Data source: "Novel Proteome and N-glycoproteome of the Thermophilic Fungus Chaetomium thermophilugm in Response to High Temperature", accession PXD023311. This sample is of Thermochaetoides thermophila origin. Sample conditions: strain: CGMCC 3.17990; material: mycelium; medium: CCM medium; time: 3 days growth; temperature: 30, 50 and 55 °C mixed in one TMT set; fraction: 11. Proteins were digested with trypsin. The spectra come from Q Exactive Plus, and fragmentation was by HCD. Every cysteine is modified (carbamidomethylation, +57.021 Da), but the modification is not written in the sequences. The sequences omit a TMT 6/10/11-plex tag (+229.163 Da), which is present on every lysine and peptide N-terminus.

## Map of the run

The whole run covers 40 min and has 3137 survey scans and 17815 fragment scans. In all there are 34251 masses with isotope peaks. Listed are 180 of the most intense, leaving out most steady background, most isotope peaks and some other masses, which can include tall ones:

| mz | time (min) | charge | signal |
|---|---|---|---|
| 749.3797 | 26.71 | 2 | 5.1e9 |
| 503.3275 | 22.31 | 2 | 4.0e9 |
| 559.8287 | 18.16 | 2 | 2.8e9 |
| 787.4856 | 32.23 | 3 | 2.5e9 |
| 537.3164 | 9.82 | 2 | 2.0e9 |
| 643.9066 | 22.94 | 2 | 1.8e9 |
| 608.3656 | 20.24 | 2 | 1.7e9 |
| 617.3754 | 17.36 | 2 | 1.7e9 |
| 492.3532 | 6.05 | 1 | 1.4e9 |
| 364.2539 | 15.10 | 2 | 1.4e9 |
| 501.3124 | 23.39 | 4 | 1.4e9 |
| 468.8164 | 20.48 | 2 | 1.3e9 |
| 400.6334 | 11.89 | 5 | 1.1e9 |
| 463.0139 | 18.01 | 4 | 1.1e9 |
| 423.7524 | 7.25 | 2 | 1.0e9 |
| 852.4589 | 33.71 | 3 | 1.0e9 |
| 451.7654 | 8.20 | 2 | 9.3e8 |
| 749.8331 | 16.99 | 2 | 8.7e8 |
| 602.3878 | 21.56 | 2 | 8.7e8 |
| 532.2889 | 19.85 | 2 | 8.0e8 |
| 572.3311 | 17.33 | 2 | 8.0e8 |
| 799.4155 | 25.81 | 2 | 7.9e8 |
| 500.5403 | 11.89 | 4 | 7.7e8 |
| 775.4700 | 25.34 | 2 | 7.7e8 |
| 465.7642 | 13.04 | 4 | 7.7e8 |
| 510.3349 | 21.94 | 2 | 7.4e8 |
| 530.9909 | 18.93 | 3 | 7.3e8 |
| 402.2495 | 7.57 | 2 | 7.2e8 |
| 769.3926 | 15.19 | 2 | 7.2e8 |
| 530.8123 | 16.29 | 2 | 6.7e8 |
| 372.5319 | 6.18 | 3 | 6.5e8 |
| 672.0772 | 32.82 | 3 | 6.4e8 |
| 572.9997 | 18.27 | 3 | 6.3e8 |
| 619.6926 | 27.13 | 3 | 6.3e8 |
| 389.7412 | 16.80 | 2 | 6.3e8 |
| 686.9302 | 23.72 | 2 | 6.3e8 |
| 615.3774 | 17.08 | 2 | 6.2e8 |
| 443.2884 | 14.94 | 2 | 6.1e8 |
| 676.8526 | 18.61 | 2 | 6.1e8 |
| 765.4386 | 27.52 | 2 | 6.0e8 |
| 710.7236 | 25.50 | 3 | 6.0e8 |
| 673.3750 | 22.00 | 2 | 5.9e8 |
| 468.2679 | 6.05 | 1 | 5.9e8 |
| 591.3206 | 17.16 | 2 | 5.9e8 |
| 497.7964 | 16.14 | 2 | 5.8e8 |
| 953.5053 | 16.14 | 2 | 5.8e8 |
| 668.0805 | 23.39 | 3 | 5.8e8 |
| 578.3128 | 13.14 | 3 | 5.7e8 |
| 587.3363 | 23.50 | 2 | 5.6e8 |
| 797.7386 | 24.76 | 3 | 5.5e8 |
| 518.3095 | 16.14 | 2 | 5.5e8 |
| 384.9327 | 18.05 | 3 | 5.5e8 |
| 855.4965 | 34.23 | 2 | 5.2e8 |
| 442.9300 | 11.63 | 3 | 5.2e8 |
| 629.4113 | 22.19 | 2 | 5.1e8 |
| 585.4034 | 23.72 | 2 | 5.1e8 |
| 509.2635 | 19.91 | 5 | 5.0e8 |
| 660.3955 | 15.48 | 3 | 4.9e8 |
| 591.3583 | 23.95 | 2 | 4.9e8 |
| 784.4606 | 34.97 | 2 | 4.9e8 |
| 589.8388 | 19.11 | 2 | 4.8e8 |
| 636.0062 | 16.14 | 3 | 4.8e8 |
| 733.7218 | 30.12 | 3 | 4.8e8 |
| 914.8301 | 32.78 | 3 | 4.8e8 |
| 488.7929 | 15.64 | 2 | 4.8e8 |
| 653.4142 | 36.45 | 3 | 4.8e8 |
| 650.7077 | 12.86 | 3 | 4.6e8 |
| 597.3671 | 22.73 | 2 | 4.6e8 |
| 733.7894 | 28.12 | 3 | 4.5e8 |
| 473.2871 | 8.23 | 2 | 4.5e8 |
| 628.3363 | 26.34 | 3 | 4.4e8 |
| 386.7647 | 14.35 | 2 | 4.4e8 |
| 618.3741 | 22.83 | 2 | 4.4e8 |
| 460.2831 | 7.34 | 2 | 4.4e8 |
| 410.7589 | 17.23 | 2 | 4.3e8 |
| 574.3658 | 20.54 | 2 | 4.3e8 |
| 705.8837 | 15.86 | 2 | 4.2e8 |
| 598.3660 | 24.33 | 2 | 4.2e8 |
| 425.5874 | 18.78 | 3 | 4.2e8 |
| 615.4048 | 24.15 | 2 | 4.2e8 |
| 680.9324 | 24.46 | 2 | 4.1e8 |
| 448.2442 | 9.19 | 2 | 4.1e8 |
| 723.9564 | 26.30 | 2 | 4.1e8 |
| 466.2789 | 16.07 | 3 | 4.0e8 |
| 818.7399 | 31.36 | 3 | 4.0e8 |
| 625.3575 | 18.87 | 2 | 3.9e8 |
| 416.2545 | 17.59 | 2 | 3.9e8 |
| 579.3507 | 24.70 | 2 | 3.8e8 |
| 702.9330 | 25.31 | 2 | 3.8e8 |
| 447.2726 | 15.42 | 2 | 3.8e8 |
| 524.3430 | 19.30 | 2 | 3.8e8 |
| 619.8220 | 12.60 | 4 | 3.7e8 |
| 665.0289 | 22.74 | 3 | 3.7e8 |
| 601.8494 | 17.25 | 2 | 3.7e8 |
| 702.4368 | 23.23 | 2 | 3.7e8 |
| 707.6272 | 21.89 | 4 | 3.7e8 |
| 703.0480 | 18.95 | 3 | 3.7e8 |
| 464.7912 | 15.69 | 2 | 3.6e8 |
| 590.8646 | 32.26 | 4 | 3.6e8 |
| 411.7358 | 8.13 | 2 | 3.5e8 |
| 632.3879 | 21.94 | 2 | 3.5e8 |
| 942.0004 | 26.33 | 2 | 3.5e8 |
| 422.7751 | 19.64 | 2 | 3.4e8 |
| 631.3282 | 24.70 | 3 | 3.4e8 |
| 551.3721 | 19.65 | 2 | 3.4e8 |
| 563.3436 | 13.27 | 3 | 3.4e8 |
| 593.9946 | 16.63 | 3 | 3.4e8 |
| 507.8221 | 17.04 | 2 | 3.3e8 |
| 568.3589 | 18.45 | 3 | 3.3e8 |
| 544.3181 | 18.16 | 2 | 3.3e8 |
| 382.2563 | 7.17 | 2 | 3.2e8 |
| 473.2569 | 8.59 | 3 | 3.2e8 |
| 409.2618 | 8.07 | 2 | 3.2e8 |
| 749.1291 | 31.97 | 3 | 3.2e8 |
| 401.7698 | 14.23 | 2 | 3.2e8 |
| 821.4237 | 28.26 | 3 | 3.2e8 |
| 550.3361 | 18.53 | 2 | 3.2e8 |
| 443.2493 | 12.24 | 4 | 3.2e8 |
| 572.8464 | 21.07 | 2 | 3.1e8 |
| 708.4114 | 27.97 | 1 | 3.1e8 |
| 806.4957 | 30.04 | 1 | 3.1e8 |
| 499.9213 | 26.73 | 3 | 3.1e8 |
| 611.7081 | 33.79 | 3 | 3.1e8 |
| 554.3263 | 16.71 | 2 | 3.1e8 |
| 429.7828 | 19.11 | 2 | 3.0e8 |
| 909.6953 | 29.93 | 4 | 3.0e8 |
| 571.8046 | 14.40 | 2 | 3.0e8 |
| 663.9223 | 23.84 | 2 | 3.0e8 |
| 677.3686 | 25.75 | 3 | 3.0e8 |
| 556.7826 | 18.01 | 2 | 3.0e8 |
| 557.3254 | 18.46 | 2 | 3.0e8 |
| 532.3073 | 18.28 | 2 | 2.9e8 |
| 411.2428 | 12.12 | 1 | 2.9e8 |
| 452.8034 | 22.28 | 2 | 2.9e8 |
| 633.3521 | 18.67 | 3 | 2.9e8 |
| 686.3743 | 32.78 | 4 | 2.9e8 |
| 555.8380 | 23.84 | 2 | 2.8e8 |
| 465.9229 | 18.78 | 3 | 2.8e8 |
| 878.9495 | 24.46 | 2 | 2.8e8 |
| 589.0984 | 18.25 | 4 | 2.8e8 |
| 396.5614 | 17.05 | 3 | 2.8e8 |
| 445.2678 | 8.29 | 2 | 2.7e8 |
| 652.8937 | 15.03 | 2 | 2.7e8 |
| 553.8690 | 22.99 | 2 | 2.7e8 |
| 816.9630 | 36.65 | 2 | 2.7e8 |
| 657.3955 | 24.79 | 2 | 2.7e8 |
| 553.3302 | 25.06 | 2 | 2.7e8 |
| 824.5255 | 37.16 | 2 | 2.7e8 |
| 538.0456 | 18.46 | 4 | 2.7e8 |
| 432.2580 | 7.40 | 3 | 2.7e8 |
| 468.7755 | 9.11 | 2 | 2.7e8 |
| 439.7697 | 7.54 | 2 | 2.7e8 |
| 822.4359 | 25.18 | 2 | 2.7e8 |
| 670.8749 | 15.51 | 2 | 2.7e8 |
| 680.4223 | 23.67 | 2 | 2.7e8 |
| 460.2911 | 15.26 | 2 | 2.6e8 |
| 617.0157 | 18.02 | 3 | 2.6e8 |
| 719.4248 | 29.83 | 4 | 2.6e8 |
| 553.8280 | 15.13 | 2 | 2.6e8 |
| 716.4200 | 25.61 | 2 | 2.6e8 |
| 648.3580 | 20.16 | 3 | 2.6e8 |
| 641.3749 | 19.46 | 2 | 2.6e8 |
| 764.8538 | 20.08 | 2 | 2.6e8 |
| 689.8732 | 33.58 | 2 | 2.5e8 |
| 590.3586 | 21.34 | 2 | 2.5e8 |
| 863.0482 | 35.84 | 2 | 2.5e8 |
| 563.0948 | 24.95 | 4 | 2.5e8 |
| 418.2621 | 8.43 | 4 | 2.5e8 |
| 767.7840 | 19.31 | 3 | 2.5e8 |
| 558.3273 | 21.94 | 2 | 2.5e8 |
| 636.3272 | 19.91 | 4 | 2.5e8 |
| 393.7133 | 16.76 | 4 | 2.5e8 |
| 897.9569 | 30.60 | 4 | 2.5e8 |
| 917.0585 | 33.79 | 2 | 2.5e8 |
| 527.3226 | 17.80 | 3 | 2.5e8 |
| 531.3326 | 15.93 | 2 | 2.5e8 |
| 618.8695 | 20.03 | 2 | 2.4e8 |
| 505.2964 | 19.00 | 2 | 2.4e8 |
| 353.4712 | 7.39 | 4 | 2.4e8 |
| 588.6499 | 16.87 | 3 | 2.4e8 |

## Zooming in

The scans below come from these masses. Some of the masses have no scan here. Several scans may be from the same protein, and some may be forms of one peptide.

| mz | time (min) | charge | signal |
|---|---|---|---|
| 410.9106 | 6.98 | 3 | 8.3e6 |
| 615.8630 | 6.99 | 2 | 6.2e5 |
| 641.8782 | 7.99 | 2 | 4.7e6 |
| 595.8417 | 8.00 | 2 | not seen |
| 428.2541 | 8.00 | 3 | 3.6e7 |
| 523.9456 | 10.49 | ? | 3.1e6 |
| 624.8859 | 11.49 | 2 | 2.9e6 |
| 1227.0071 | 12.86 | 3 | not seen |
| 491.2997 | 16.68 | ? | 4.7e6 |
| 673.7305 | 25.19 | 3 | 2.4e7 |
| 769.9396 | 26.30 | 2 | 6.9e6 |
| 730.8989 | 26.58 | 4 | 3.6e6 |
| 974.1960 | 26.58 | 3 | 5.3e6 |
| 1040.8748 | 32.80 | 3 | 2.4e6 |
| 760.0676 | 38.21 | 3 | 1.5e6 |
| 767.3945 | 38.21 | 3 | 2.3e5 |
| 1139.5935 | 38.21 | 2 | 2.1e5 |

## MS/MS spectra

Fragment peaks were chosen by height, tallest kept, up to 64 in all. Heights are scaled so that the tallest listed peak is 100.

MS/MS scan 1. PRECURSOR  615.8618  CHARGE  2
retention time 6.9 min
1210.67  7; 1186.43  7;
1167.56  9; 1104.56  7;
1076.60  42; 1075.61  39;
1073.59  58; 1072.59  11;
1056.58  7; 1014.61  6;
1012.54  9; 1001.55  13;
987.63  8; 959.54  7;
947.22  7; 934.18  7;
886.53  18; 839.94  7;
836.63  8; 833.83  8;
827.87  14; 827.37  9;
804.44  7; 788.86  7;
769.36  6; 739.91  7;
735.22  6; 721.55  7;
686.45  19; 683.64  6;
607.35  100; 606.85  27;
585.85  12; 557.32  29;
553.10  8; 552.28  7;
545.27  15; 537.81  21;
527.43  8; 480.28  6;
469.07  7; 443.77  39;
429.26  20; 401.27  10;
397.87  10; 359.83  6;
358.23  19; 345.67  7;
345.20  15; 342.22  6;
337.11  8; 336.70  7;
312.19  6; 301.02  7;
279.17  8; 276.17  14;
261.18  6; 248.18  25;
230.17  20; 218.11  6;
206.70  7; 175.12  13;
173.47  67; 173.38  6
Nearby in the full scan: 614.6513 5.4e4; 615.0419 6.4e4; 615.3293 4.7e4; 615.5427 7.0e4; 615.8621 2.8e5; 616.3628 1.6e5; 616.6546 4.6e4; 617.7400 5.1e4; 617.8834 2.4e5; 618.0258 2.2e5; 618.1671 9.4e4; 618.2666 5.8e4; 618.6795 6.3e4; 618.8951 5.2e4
Peak labels: 175.12 -> y1 | 686.45 -> y4 | 886.53 -> y6 | 443.77 -> y6^2 | 345.20 -> b1 | 545.27 -> b3 | 959.54 -> b5 | 480.28 -> b5^2 | 606.85 -> p-H2O^2 | 607.35 -> p-NH3^2 | 230.17 -> cleaved tag
Possible identities:
  DAEGKPR: 0.70

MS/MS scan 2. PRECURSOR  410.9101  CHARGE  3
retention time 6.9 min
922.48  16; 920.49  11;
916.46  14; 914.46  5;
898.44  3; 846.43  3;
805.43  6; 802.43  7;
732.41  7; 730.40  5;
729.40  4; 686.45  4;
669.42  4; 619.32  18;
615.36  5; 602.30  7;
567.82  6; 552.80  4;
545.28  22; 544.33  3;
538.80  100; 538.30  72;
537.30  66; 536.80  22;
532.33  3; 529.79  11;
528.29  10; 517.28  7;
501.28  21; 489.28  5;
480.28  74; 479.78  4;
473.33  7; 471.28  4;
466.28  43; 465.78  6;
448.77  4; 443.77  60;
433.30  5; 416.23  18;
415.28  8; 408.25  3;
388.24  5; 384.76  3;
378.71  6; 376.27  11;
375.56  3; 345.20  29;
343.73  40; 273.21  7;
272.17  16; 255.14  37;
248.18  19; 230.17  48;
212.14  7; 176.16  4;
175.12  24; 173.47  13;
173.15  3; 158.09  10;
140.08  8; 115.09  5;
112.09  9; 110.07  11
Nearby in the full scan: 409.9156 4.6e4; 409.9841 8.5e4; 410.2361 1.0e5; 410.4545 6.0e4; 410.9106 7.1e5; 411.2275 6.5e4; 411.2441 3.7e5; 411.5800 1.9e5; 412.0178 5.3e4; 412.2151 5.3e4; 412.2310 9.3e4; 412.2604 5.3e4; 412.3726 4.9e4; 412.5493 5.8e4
Peak labels: 175.12 -> y1 | 272.17 -> y2 | 686.45 -> y4 | 343.73 -> y4^2 | 408.25 -> y5^2 | 443.77 -> y6^2 | 345.20 -> b1 | 416.23 -> b2 | 545.28 -> b3 | 602.30 -> b4 | 480.28 -> b5^2 | 158.09 -> y1-NH3 | 255.14 -> y2-NH3 | 669.42 -> y4-NH3 | 471.28 -> b5-H2O^2 | 388.24 -> a2 | 517.28 -> a3 | 544.33 -> int. EGK | 615.36 -> int. AEGK | 112.09 -> imm R-NH3 | 230.17 -> cleaved tag
Possible identities:
  DAEGKPR: 0.99

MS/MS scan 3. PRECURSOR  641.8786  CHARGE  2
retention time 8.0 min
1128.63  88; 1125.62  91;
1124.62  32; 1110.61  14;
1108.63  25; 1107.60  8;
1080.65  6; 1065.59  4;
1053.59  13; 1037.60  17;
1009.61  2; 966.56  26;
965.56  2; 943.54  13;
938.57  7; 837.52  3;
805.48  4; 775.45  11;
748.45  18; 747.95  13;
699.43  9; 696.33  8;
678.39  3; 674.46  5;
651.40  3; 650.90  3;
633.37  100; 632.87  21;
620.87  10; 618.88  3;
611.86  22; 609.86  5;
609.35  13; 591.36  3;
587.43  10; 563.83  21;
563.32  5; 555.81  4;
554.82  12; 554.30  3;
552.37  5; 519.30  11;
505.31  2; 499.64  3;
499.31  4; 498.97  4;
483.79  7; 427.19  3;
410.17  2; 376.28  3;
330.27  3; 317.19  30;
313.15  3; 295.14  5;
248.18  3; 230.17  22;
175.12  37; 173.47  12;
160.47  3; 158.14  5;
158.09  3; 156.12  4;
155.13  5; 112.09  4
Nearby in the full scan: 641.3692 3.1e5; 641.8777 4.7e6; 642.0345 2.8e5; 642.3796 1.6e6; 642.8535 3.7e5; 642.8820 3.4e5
Peak labels: 175.12 -> y1 | 317.19 -> y3 | 696.33 -> y6 | 587.43 -> b1 | 674.46 -> b2 | 837.52 -> b3 | 966.56 -> b4 | 483.79 -> b4^2 | 1037.60 -> b5 | 519.30 -> b5^2 | 1108.63 -> b6 | 554.82 -> b6^2 | 158.09 -> y1-NH3 | 938.57 -> a4 | 1009.61 -> a5 | 1080.65 -> a6 | 632.87 -> p-H2O^2 | 633.37 -> p-NH3^2 | 112.09 -> imm R-NH3 | 230.17 -> cleaved tag
Possible identities:
  KSYEAAR: 0.95

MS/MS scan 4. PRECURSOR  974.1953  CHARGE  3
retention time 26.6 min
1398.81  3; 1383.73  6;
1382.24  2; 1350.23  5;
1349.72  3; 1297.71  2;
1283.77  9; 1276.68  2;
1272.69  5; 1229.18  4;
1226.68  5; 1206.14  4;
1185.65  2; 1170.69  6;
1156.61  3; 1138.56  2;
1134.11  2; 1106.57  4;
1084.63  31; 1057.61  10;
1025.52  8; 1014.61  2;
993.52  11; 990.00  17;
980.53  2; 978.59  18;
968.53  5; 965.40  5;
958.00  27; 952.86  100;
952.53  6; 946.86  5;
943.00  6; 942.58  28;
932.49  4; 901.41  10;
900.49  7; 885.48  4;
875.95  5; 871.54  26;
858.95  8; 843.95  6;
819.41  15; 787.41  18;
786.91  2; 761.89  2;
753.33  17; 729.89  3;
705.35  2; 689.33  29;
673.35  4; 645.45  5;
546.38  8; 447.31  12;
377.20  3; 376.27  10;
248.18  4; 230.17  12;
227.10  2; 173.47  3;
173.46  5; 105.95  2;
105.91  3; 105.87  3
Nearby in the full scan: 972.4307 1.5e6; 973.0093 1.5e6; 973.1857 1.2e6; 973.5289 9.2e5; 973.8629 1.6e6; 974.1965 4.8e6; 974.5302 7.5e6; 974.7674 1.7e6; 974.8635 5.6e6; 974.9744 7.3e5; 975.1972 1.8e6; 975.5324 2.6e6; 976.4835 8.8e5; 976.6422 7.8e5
Peak labels: 376.27 -> y1 | 447.31 -> y2 | 546.38 -> y3 | 645.45 -> y4 | 871.54 -> y6 | 942.58 -> y7 | 1057.61 -> y8 | 1170.69 -> y9 | 1283.77 -> y10 | 1398.81 -> y11 | 978.59 -> y14^2 | 1084.63 -> y16^2 | 1185.65 -> y18^2 | 1229.18 -> y19^2 | 1272.69 -> y20^2 | 377.20 -> b1 | 753.33 -> b5 | 965.40 -> b7 | 705.35 -> b9^2 | 761.89 -> b10^2 | 819.41 -> b11^2 | 875.95 -> b12^2 | 932.49 -> b13^2 | 990.00 -> b14^2 | 1025.52 -> b15^2 | 1138.56 -> b17^2 | 689.33 -> b5-CH4SO | 901.41 -> b7-CH4SO | 952.86 -> p-CH4SO^3 | 968.53 -> p-NH3^3 | 227.10 -> int. PE | 885.48 -> int. PDSKID | 230.17 -> cleaved tag
Possible identities:
  M[Oxidation]SSSDPDSKIDLLDAPEVVAK: 0.99

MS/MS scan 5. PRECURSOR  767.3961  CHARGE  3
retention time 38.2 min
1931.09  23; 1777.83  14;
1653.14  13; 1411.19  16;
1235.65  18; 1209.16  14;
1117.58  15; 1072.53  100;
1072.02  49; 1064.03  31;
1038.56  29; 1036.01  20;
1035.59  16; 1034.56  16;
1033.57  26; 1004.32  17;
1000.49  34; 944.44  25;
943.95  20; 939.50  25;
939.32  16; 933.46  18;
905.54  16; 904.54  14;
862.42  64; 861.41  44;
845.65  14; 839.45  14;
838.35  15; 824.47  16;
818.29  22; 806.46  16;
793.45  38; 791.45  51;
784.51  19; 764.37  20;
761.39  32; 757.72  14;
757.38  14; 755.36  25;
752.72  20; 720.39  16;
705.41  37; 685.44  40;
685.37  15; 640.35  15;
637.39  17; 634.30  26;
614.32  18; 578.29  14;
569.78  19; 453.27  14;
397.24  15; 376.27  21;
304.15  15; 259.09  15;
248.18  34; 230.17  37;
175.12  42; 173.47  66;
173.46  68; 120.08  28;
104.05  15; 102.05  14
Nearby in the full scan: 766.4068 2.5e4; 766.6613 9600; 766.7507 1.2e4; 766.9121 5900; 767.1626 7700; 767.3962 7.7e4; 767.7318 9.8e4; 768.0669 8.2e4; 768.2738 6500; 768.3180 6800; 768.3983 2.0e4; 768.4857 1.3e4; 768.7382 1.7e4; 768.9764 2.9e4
Peak labels: 175.12 -> y1 | 578.29 -> y6 | 764.37 -> y7 | 861.41 -> y8 | 634.30 -> y12^2 | 755.36 -> y14^2 | 943.95 -> y17^2 | 1000.49 -> y18^2 | 791.45 -> b5 | 904.54 -> b6 | 1033.57 -> b7 | 761.39 -> p-H2O^3 | 102.05 -> imm E | 120.08 -> imm F | 230.17 -> cleaved tag
Possible identities:
  ALFTEIEEALAPWASSSAR, carrying a sodium ion in place of a proton (+21.982 Da) at an undetermined site: 0.90

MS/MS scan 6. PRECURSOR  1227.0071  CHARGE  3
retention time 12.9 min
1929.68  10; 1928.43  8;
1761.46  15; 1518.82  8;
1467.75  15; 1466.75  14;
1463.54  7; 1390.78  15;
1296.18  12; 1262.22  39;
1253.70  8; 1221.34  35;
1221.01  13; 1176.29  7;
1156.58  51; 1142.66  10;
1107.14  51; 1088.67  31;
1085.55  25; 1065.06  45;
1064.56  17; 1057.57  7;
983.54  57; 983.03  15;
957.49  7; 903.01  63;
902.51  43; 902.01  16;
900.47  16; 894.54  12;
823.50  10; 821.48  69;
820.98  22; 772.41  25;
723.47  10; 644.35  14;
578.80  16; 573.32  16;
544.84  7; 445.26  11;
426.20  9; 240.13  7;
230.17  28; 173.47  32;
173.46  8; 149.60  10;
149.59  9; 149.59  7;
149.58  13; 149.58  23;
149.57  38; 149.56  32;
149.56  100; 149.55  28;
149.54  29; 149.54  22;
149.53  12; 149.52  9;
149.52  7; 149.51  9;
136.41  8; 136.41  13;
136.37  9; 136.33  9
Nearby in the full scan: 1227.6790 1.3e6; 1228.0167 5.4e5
Peak labels: 1088.67 -> y5 | 544.84 -> y5^2 | 723.47 -> y6^2 | 823.50 -> y8^2 | 894.54 -> y10^2 | 1107.14 -> y14^2 | 1142.66 -> y15^2 | 1262.22 -> y18^2 | 445.26 -> b2 | 573.32 -> b3 | 644.35 -> b4 | 772.41 -> b5 | 900.47 -> b6 | 957.49 -> b7 | 1085.55 -> b8 | 1156.58 -> b9 | 1466.75 -> b13 | 1296.18 -> b22^2 | 1253.70 -> y18-NH3^2 | 1221.01 -> p-H2O^3 | 1221.34 -> p-NH3^3 | 240.13 -> int. APA | 426.20 -> int. PQAE | 230.17 -> cleaved tag | 1467.75 -> b13 isotope
Possible identities:
  SQQAQQGQAPAAAPQAEAAAEKPKEEK: 0.99

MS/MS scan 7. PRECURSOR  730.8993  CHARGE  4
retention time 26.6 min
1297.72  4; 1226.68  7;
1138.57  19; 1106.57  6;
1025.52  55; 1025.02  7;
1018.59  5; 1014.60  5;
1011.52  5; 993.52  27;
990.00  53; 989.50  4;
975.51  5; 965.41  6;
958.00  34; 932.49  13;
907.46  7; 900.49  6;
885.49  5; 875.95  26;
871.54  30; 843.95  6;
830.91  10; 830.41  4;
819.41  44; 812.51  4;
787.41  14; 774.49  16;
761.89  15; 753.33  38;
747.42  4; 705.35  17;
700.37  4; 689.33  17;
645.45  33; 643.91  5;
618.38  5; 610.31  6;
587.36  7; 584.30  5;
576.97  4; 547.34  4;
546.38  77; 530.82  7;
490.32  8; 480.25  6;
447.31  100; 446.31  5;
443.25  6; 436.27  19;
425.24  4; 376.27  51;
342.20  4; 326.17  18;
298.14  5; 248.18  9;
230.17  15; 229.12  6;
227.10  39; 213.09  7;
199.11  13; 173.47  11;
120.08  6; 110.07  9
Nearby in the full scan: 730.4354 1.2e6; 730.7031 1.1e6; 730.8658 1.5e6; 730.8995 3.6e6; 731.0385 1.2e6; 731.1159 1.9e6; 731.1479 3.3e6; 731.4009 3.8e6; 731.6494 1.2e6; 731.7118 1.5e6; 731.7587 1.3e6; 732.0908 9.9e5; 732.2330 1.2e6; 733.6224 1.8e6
The same neutral mass as scan 4, in a different charge state and at about the same time. Shared peaks include scan 4's b14^2, b15^2, b17^2, y1, y2, y3, y4 and y6.
Peak labels: 376.27 -> y1 | 447.31 -> y2 | 546.38 -> y3 | 645.45 -> y4 | 774.49 -> y5 | 871.54 -> y6 | 436.27 -> y6^2 | 753.33 -> b5 | 965.41 -> b7 | 705.35 -> b9^2 | 761.89 -> b10^2 | 819.41 -> b11^2 | 875.95 -> b12^2 | 932.49 -> b13^2 | 990.00 -> b14^2 | 1025.52 -> b15^2 | 1138.57 -> b17^2 | 689.33 -> b5-CH4SO | 199.11 -> int. PE-CO | 213.09 -> int. DP | 227.10 -> int. PE | 229.12 -> int. ID | 298.14 -> int. APE | 326.17 -> int. PEV | 342.20 -> int. IDL | 425.24 -> int. PEVV | 885.49 -> int. PDSKID | 230.17 -> cleaved tag
Possible identities:
  M[Oxidation]SSSDPDSKIDLLDAPEVVAK: 0.99

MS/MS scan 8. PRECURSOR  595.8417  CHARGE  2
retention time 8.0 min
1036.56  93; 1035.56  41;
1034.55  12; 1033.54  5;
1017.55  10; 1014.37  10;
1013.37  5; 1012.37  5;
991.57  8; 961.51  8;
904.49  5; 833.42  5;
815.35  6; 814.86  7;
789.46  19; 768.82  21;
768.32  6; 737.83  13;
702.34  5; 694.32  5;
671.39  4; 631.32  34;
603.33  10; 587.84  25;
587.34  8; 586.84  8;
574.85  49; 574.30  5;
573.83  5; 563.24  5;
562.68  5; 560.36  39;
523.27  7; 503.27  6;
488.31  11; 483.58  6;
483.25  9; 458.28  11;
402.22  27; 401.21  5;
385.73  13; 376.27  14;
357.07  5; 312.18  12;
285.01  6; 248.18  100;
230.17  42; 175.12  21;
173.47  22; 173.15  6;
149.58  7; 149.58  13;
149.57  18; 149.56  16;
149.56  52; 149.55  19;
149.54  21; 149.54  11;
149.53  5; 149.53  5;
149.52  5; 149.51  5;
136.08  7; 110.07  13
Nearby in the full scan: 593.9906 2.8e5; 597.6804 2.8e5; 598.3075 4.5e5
Peak labels: 376.27 -> y1 | 560.36 -> y3 | 789.46 -> y5 | 904.49 -> y6 | 402.22 -> b2 | 503.27 -> b3 | 631.32 -> b4 | 671.39 -> y4-NH3 | 603.33 -> a4 | 586.84 -> p-H2O^2 | 230.17 -> cleaved tag | 587.34 -> p-H2O^2 isotope
Possible identities:
  GDTQPSK: 0.65

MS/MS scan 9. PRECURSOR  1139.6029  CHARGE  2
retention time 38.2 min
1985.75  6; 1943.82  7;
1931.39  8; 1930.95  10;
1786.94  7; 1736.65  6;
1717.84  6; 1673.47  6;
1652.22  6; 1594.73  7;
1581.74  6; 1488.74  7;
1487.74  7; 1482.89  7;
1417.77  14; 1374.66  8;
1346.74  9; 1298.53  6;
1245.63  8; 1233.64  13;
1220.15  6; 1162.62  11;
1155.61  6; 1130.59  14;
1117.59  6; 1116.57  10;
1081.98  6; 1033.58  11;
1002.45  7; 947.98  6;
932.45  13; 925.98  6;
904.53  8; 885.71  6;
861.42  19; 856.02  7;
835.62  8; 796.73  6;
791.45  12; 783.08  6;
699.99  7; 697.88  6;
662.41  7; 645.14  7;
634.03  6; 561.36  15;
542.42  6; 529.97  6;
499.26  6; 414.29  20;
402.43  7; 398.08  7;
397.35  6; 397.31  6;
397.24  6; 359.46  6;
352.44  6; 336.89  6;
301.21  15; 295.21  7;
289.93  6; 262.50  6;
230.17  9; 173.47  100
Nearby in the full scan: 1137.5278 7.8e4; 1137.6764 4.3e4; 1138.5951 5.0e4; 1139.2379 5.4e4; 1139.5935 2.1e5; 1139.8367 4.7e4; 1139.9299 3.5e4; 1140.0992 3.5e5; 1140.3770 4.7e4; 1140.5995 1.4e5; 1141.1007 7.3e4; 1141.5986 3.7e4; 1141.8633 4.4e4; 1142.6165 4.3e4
Compared with scan 5, the neutral mass is about 21.98 Da lighter. Shared peaks include scan 5's b5, b6, b7 and y8.
Peak labels: 861.42 -> y8 | 932.45 -> y9 | 1116.57 -> y11 | 1245.63 -> y12 | 1374.66 -> y13 | 1487.74 -> y14 | 1717.84 -> y16 | 301.21 -> b1 | 414.29 -> b2 | 561.36 -> b3 | 662.41 -> b4 | 791.45 -> b5 | 904.53 -> b6 | 1033.58 -> b7 | 1162.62 -> b8 | 1233.64 -> b9 | 1346.74 -> b10 | 1417.77 -> b11 | 1130.59 -> p-H2O^2 | 230.17 -> cleaved tag | 1488.74 -> y14 isotope
Possible identities:
  ALFTEIEEALAPWASSSAR: 0.90

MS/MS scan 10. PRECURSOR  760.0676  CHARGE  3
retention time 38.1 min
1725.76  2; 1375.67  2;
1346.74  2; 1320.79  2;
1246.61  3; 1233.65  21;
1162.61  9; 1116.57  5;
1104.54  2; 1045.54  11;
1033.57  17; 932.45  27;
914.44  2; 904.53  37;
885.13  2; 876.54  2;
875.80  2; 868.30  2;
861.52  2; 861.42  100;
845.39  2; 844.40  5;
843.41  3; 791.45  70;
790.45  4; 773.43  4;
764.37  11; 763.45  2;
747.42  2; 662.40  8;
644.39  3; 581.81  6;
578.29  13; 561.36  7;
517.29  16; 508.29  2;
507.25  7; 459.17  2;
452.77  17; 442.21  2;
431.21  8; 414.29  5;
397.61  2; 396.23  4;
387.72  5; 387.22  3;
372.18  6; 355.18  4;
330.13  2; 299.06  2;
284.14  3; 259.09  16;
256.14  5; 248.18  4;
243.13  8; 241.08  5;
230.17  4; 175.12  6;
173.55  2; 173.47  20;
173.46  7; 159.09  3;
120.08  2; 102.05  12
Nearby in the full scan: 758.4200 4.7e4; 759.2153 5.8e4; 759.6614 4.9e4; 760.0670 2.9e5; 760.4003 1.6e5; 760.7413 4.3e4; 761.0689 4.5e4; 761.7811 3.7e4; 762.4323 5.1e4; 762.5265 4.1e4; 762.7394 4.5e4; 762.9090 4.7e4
Same neutral mass as scan 9, at another charge and at about the same time. The peaks in common include that scan's b6, b7, b8, b9, b10, y8, y9 and y11.
Peak labels: 175.12 -> y1 | 507.25 -> y5 | 578.29 -> y6 | 764.37 -> y7 | 861.42 -> y8 | 431.21 -> y8^2 | 932.45 -> y9 | 1045.54 -> y10 | 1116.57 -> y11 | 414.29 -> b2 | 561.36 -> b3 | 662.40 -> b4 | 791.45 -> b5 | 904.53 -> b6 | 1033.57 -> b7 | 1162.61 -> b8 | 1233.65 -> b9 | 1346.74 -> b10 | 843.41 -> y8-H2O | 844.40 -> y8-NH3 | 914.44 -> y9-H2O | 644.39 -> b4-H2O | 773.43 -> b5-H2O | 763.45 -> a5 | 876.54 -> a6 | 241.08 -> int. EE-H2O | 243.13 -> int. EI | 256.14 -> int. PW-CO | 259.09 -> int. EE | 284.14 -> int. PW | 330.13 -> int. EEA | 355.18 -> int. APW | 372.18 -> int. EIE | 442.21 -> int. PWAS | 102.05 -> imm E | 120.08 -> imm F | 159.09 -> imm W | 230.17 -> cleaved tag
Possible identities:
  ALFTEIEEALAPWASSSAR: 0.99

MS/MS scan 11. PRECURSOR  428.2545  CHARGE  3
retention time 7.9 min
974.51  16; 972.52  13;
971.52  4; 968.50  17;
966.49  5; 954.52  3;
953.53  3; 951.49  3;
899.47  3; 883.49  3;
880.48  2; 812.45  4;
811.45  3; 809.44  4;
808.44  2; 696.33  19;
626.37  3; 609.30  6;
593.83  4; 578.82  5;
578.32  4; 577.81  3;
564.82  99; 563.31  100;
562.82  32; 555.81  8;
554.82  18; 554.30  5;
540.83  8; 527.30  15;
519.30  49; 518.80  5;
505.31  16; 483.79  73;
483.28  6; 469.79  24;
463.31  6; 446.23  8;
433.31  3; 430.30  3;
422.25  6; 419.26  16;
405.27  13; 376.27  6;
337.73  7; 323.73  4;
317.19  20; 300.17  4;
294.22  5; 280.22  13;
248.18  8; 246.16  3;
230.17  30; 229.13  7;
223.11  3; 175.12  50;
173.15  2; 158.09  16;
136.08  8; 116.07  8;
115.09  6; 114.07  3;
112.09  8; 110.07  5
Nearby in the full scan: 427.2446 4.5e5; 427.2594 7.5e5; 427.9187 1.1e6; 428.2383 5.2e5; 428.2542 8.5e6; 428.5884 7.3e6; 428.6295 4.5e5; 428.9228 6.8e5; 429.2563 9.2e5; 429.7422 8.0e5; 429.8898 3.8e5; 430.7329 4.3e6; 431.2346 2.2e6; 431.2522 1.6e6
The same neutral mass as scan 3, at another charge and at about the same time. The peaks in common include scan 3's b4^2, b5^2, b6^2, y1, y3 and y6.
Peak labels: 175.12 -> y1 | 246.16 -> y2 | 317.19 -> y3 | 446.23 -> y4 | 609.30 -> y5 | 696.33 -> y6 | 294.22 -> b1^2 | 337.73 -> b2^2 | 419.26 -> b3^2 | 483.79 -> b4^2 | 519.30 -> b5^2 | 554.82 -> b6^2 | 158.09 -> y1-NH3 | 229.13 -> y2-NH3 | 300.17 -> y3-NH3 | 422.25 -> p-H2O^3 | 112.09 -> imm R-NH3 | 136.08 -> imm Y | 230.17 -> cleaved tag
Possible identities:
  KSYEAAR: 0.99

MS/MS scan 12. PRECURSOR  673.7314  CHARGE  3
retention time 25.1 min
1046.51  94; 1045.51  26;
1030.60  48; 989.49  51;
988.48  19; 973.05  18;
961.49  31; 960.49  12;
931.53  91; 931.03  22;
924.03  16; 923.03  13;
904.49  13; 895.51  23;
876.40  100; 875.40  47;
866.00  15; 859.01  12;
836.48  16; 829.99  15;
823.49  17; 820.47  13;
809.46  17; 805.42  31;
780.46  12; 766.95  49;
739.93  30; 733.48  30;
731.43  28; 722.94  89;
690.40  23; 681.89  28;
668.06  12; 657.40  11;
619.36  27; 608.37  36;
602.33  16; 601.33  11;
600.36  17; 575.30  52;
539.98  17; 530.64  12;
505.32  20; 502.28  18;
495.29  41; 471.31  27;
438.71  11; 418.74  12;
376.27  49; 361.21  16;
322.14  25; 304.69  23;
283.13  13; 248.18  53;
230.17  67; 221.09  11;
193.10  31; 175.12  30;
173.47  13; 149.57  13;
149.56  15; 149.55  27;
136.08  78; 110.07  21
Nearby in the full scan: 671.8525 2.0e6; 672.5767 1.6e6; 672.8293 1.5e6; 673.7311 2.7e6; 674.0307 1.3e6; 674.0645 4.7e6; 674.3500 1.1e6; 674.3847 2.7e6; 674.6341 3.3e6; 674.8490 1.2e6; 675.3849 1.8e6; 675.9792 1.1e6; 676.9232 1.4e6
Peak labels: 175.12 -> y1 | 657.40 -> y6 | 820.47 -> y7 | 1030.60 -> y9 | 722.94 -> y11^2 | 780.46 -> y12^2 | 829.99 -> y13^2 | 361.21 -> b1 | 575.30 -> b3 | 495.29 -> b5^2 | 600.36 -> b7^2 | 681.89 -> b8^2 | 731.43 -> b9^2 | 766.95 -> b10^2 | 823.49 -> b11^2 | 859.01 -> b12^2 | 923.03 -> b13^2 | 668.06 -> p-NH3^3 | 136.08 -> imm Y | 230.17 -> cleaved tag
Possible identities:
  MVDGKPLYVALAQR: 0.99

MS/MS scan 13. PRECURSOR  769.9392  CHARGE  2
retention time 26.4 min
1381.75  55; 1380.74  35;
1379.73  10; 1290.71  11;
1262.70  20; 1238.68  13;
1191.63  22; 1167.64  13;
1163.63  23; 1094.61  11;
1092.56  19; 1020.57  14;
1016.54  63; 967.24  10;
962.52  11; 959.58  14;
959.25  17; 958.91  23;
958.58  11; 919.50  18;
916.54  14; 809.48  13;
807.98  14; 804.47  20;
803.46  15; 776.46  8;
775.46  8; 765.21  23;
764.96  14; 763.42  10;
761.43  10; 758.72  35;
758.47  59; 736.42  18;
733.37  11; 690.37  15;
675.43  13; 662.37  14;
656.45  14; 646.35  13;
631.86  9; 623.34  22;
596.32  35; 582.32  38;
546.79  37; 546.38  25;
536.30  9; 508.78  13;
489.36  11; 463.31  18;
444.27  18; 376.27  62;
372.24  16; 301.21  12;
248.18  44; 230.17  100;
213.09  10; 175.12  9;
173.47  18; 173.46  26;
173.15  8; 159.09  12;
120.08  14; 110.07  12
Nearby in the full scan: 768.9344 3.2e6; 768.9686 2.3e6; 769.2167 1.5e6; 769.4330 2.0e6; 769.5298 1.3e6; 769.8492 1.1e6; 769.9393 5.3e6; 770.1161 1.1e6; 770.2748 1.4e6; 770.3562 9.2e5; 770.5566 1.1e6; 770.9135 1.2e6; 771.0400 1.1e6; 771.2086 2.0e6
Peak labels: 376.27 -> y1 | 536.30 -> y2 | 623.34 -> y3 | 736.42 -> y4 | 1020.57 -> y7 | 1167.64 -> y8 | 1238.68 -> y9 | 301.21 -> b1 | 372.24 -> b2 | 690.37 -> b5 | 803.46 -> b6 | 916.54 -> b7 | 761.43 -> p-NH3^2 | 120.08 -> imm F | 230.17 -> cleaved tag
Possible identities:
  AAFGNILSCK: 0.99

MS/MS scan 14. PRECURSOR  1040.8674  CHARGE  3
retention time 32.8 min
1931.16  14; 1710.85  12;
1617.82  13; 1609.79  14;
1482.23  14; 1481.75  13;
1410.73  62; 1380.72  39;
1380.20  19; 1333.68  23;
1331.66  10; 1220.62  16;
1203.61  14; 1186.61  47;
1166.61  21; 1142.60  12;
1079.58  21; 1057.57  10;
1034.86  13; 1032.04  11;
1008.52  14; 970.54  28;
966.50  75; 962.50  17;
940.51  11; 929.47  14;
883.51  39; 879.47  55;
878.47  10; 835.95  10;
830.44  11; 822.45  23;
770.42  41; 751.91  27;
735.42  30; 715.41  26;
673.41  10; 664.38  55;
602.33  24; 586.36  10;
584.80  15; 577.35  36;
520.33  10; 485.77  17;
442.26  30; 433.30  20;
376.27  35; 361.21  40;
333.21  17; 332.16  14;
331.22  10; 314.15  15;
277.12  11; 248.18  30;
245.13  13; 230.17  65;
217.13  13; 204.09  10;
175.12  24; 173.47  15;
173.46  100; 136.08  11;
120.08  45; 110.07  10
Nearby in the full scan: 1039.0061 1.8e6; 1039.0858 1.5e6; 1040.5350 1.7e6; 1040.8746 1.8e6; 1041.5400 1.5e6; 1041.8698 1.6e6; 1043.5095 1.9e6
Peak labels: 376.27 -> y1 | 433.30 -> y2 | 520.33 -> y3 | 577.35 -> y4 | 664.38 -> y5 | 735.42 -> y6 | 822.45 -> y7 | 879.47 -> y8 | 966.50 -> y9 | 1079.58 -> y10 | 1166.61 -> y11 | 1410.73 -> y13 | 331.22 -> b1 | 602.33 -> b4 | 770.42 -> b6 | 883.51 -> b7 | 970.54 -> b8 | 1057.57 -> b9 | 1186.61 -> b10 | 1333.68 -> b11 | 1609.79 -> b13 | 1710.85 -> b14 | 1034.86 -> p-H2O^3 | 217.13 -> int. PF-CO | 245.13 -> int. PF | 277.12 -> int. EF | 314.15 -> int. PFS-H2O | 332.16 -> int. PFS | 120.08 -> imm F | 230.17 -> cleaved tag
Possible identities:
  TPSSPALSSEFFETPFSLSGSASGSGK: 0.90

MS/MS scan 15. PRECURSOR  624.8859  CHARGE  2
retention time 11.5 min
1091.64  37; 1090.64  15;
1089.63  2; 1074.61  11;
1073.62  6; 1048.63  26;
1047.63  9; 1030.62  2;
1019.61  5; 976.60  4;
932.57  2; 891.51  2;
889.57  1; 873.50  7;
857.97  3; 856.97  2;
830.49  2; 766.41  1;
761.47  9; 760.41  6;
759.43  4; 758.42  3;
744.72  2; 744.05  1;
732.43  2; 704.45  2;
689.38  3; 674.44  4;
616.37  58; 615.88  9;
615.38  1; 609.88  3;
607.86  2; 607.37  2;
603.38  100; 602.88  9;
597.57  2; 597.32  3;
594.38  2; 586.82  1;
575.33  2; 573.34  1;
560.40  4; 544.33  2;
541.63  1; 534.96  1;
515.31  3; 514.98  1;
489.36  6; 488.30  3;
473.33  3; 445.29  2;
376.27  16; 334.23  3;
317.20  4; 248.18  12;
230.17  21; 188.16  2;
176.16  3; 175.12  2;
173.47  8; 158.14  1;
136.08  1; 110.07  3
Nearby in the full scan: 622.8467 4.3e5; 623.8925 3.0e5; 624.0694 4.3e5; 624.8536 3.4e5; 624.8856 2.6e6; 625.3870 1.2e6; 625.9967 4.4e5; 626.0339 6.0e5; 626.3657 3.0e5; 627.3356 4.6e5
Peak labels: no assignments
Possible identities: no reliable match

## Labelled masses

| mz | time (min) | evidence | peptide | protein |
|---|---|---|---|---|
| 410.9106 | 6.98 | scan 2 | DAEGKPR | Polyadenylate-binding protein (G0SAP2) |
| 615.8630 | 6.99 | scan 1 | DAEGKPR (uncertain) | Polyadenylate-binding protein (G0SAP2), if the peptide is right |
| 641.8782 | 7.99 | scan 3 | KSYEAAR | Polyadenylate-binding protein (G0SAP2) |
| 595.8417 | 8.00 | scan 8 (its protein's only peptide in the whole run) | GDTQPSK (uncertain) | Amino acid permease-like protein (G0S7Y3), if the peptide is right (rests on one peptide) |
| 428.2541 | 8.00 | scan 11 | KSYEAAR | Polyadenylate-binding protein (G0SAP2) |
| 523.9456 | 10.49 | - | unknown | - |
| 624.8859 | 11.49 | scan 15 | unknown | - |
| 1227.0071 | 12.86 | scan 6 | SQQAQQGQAPAAAPQAEAAAEKPKEEK | Polyadenylate-binding protein (G0SAP2) |
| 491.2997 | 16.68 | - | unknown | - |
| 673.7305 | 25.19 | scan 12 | MVDGKPLYVALAQR | Polyadenylate-binding protein (G0SAP2) |
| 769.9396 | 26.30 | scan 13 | AAFGNILSCK | Polyadenylate-binding protein (G0SAP2) |
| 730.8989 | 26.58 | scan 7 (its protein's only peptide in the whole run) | M[Oxidation]SSSDPDSKIDLLDAPEVVAK | Tyrosine--tRNA ligase (G0S9B8) (rests on one peptide) |
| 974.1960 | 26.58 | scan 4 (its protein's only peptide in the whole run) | M[Oxidation]SSSDPDSKIDLLDAPEVVAK | Tyrosine--tRNA ligase (G0S9B8) (rests on one peptide) |
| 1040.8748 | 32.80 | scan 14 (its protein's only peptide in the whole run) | TPSSPALSSEFFETPFSLSGSASGSGK | GRIP domain-containing protein (G0S1H1) (rests on one peptide) |
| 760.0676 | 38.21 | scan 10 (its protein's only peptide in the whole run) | ALFTEIEEALAPWASSSAR | Putative cap-binding protein (G0SE05) (rests on one peptide) |
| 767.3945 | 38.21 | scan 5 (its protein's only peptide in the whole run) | ALFTEIEEALAPWASSSAR with a sodium ion in place of a proton (+21.982 Da); the site is not settled | Putative cap-binding protein (G0SE05) (rests on one peptide) |
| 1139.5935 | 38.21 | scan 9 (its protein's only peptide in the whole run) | ALFTEIEEALAPWASSSAR | Putative cap-binding protein (G0SE05) (rests on one peptide) |

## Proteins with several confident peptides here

- Scans 2, 3, 6, 11, 12 and 13: 5 peptides of Polyadenylate-binding protein (CTHT_0042990, G0SAP2, Chaetomium thermophilum). These scans cover residues 177-186, 283-289, 336-342, 458-471 and 745-771 of its 777 residues. Scan 1 may belong here too.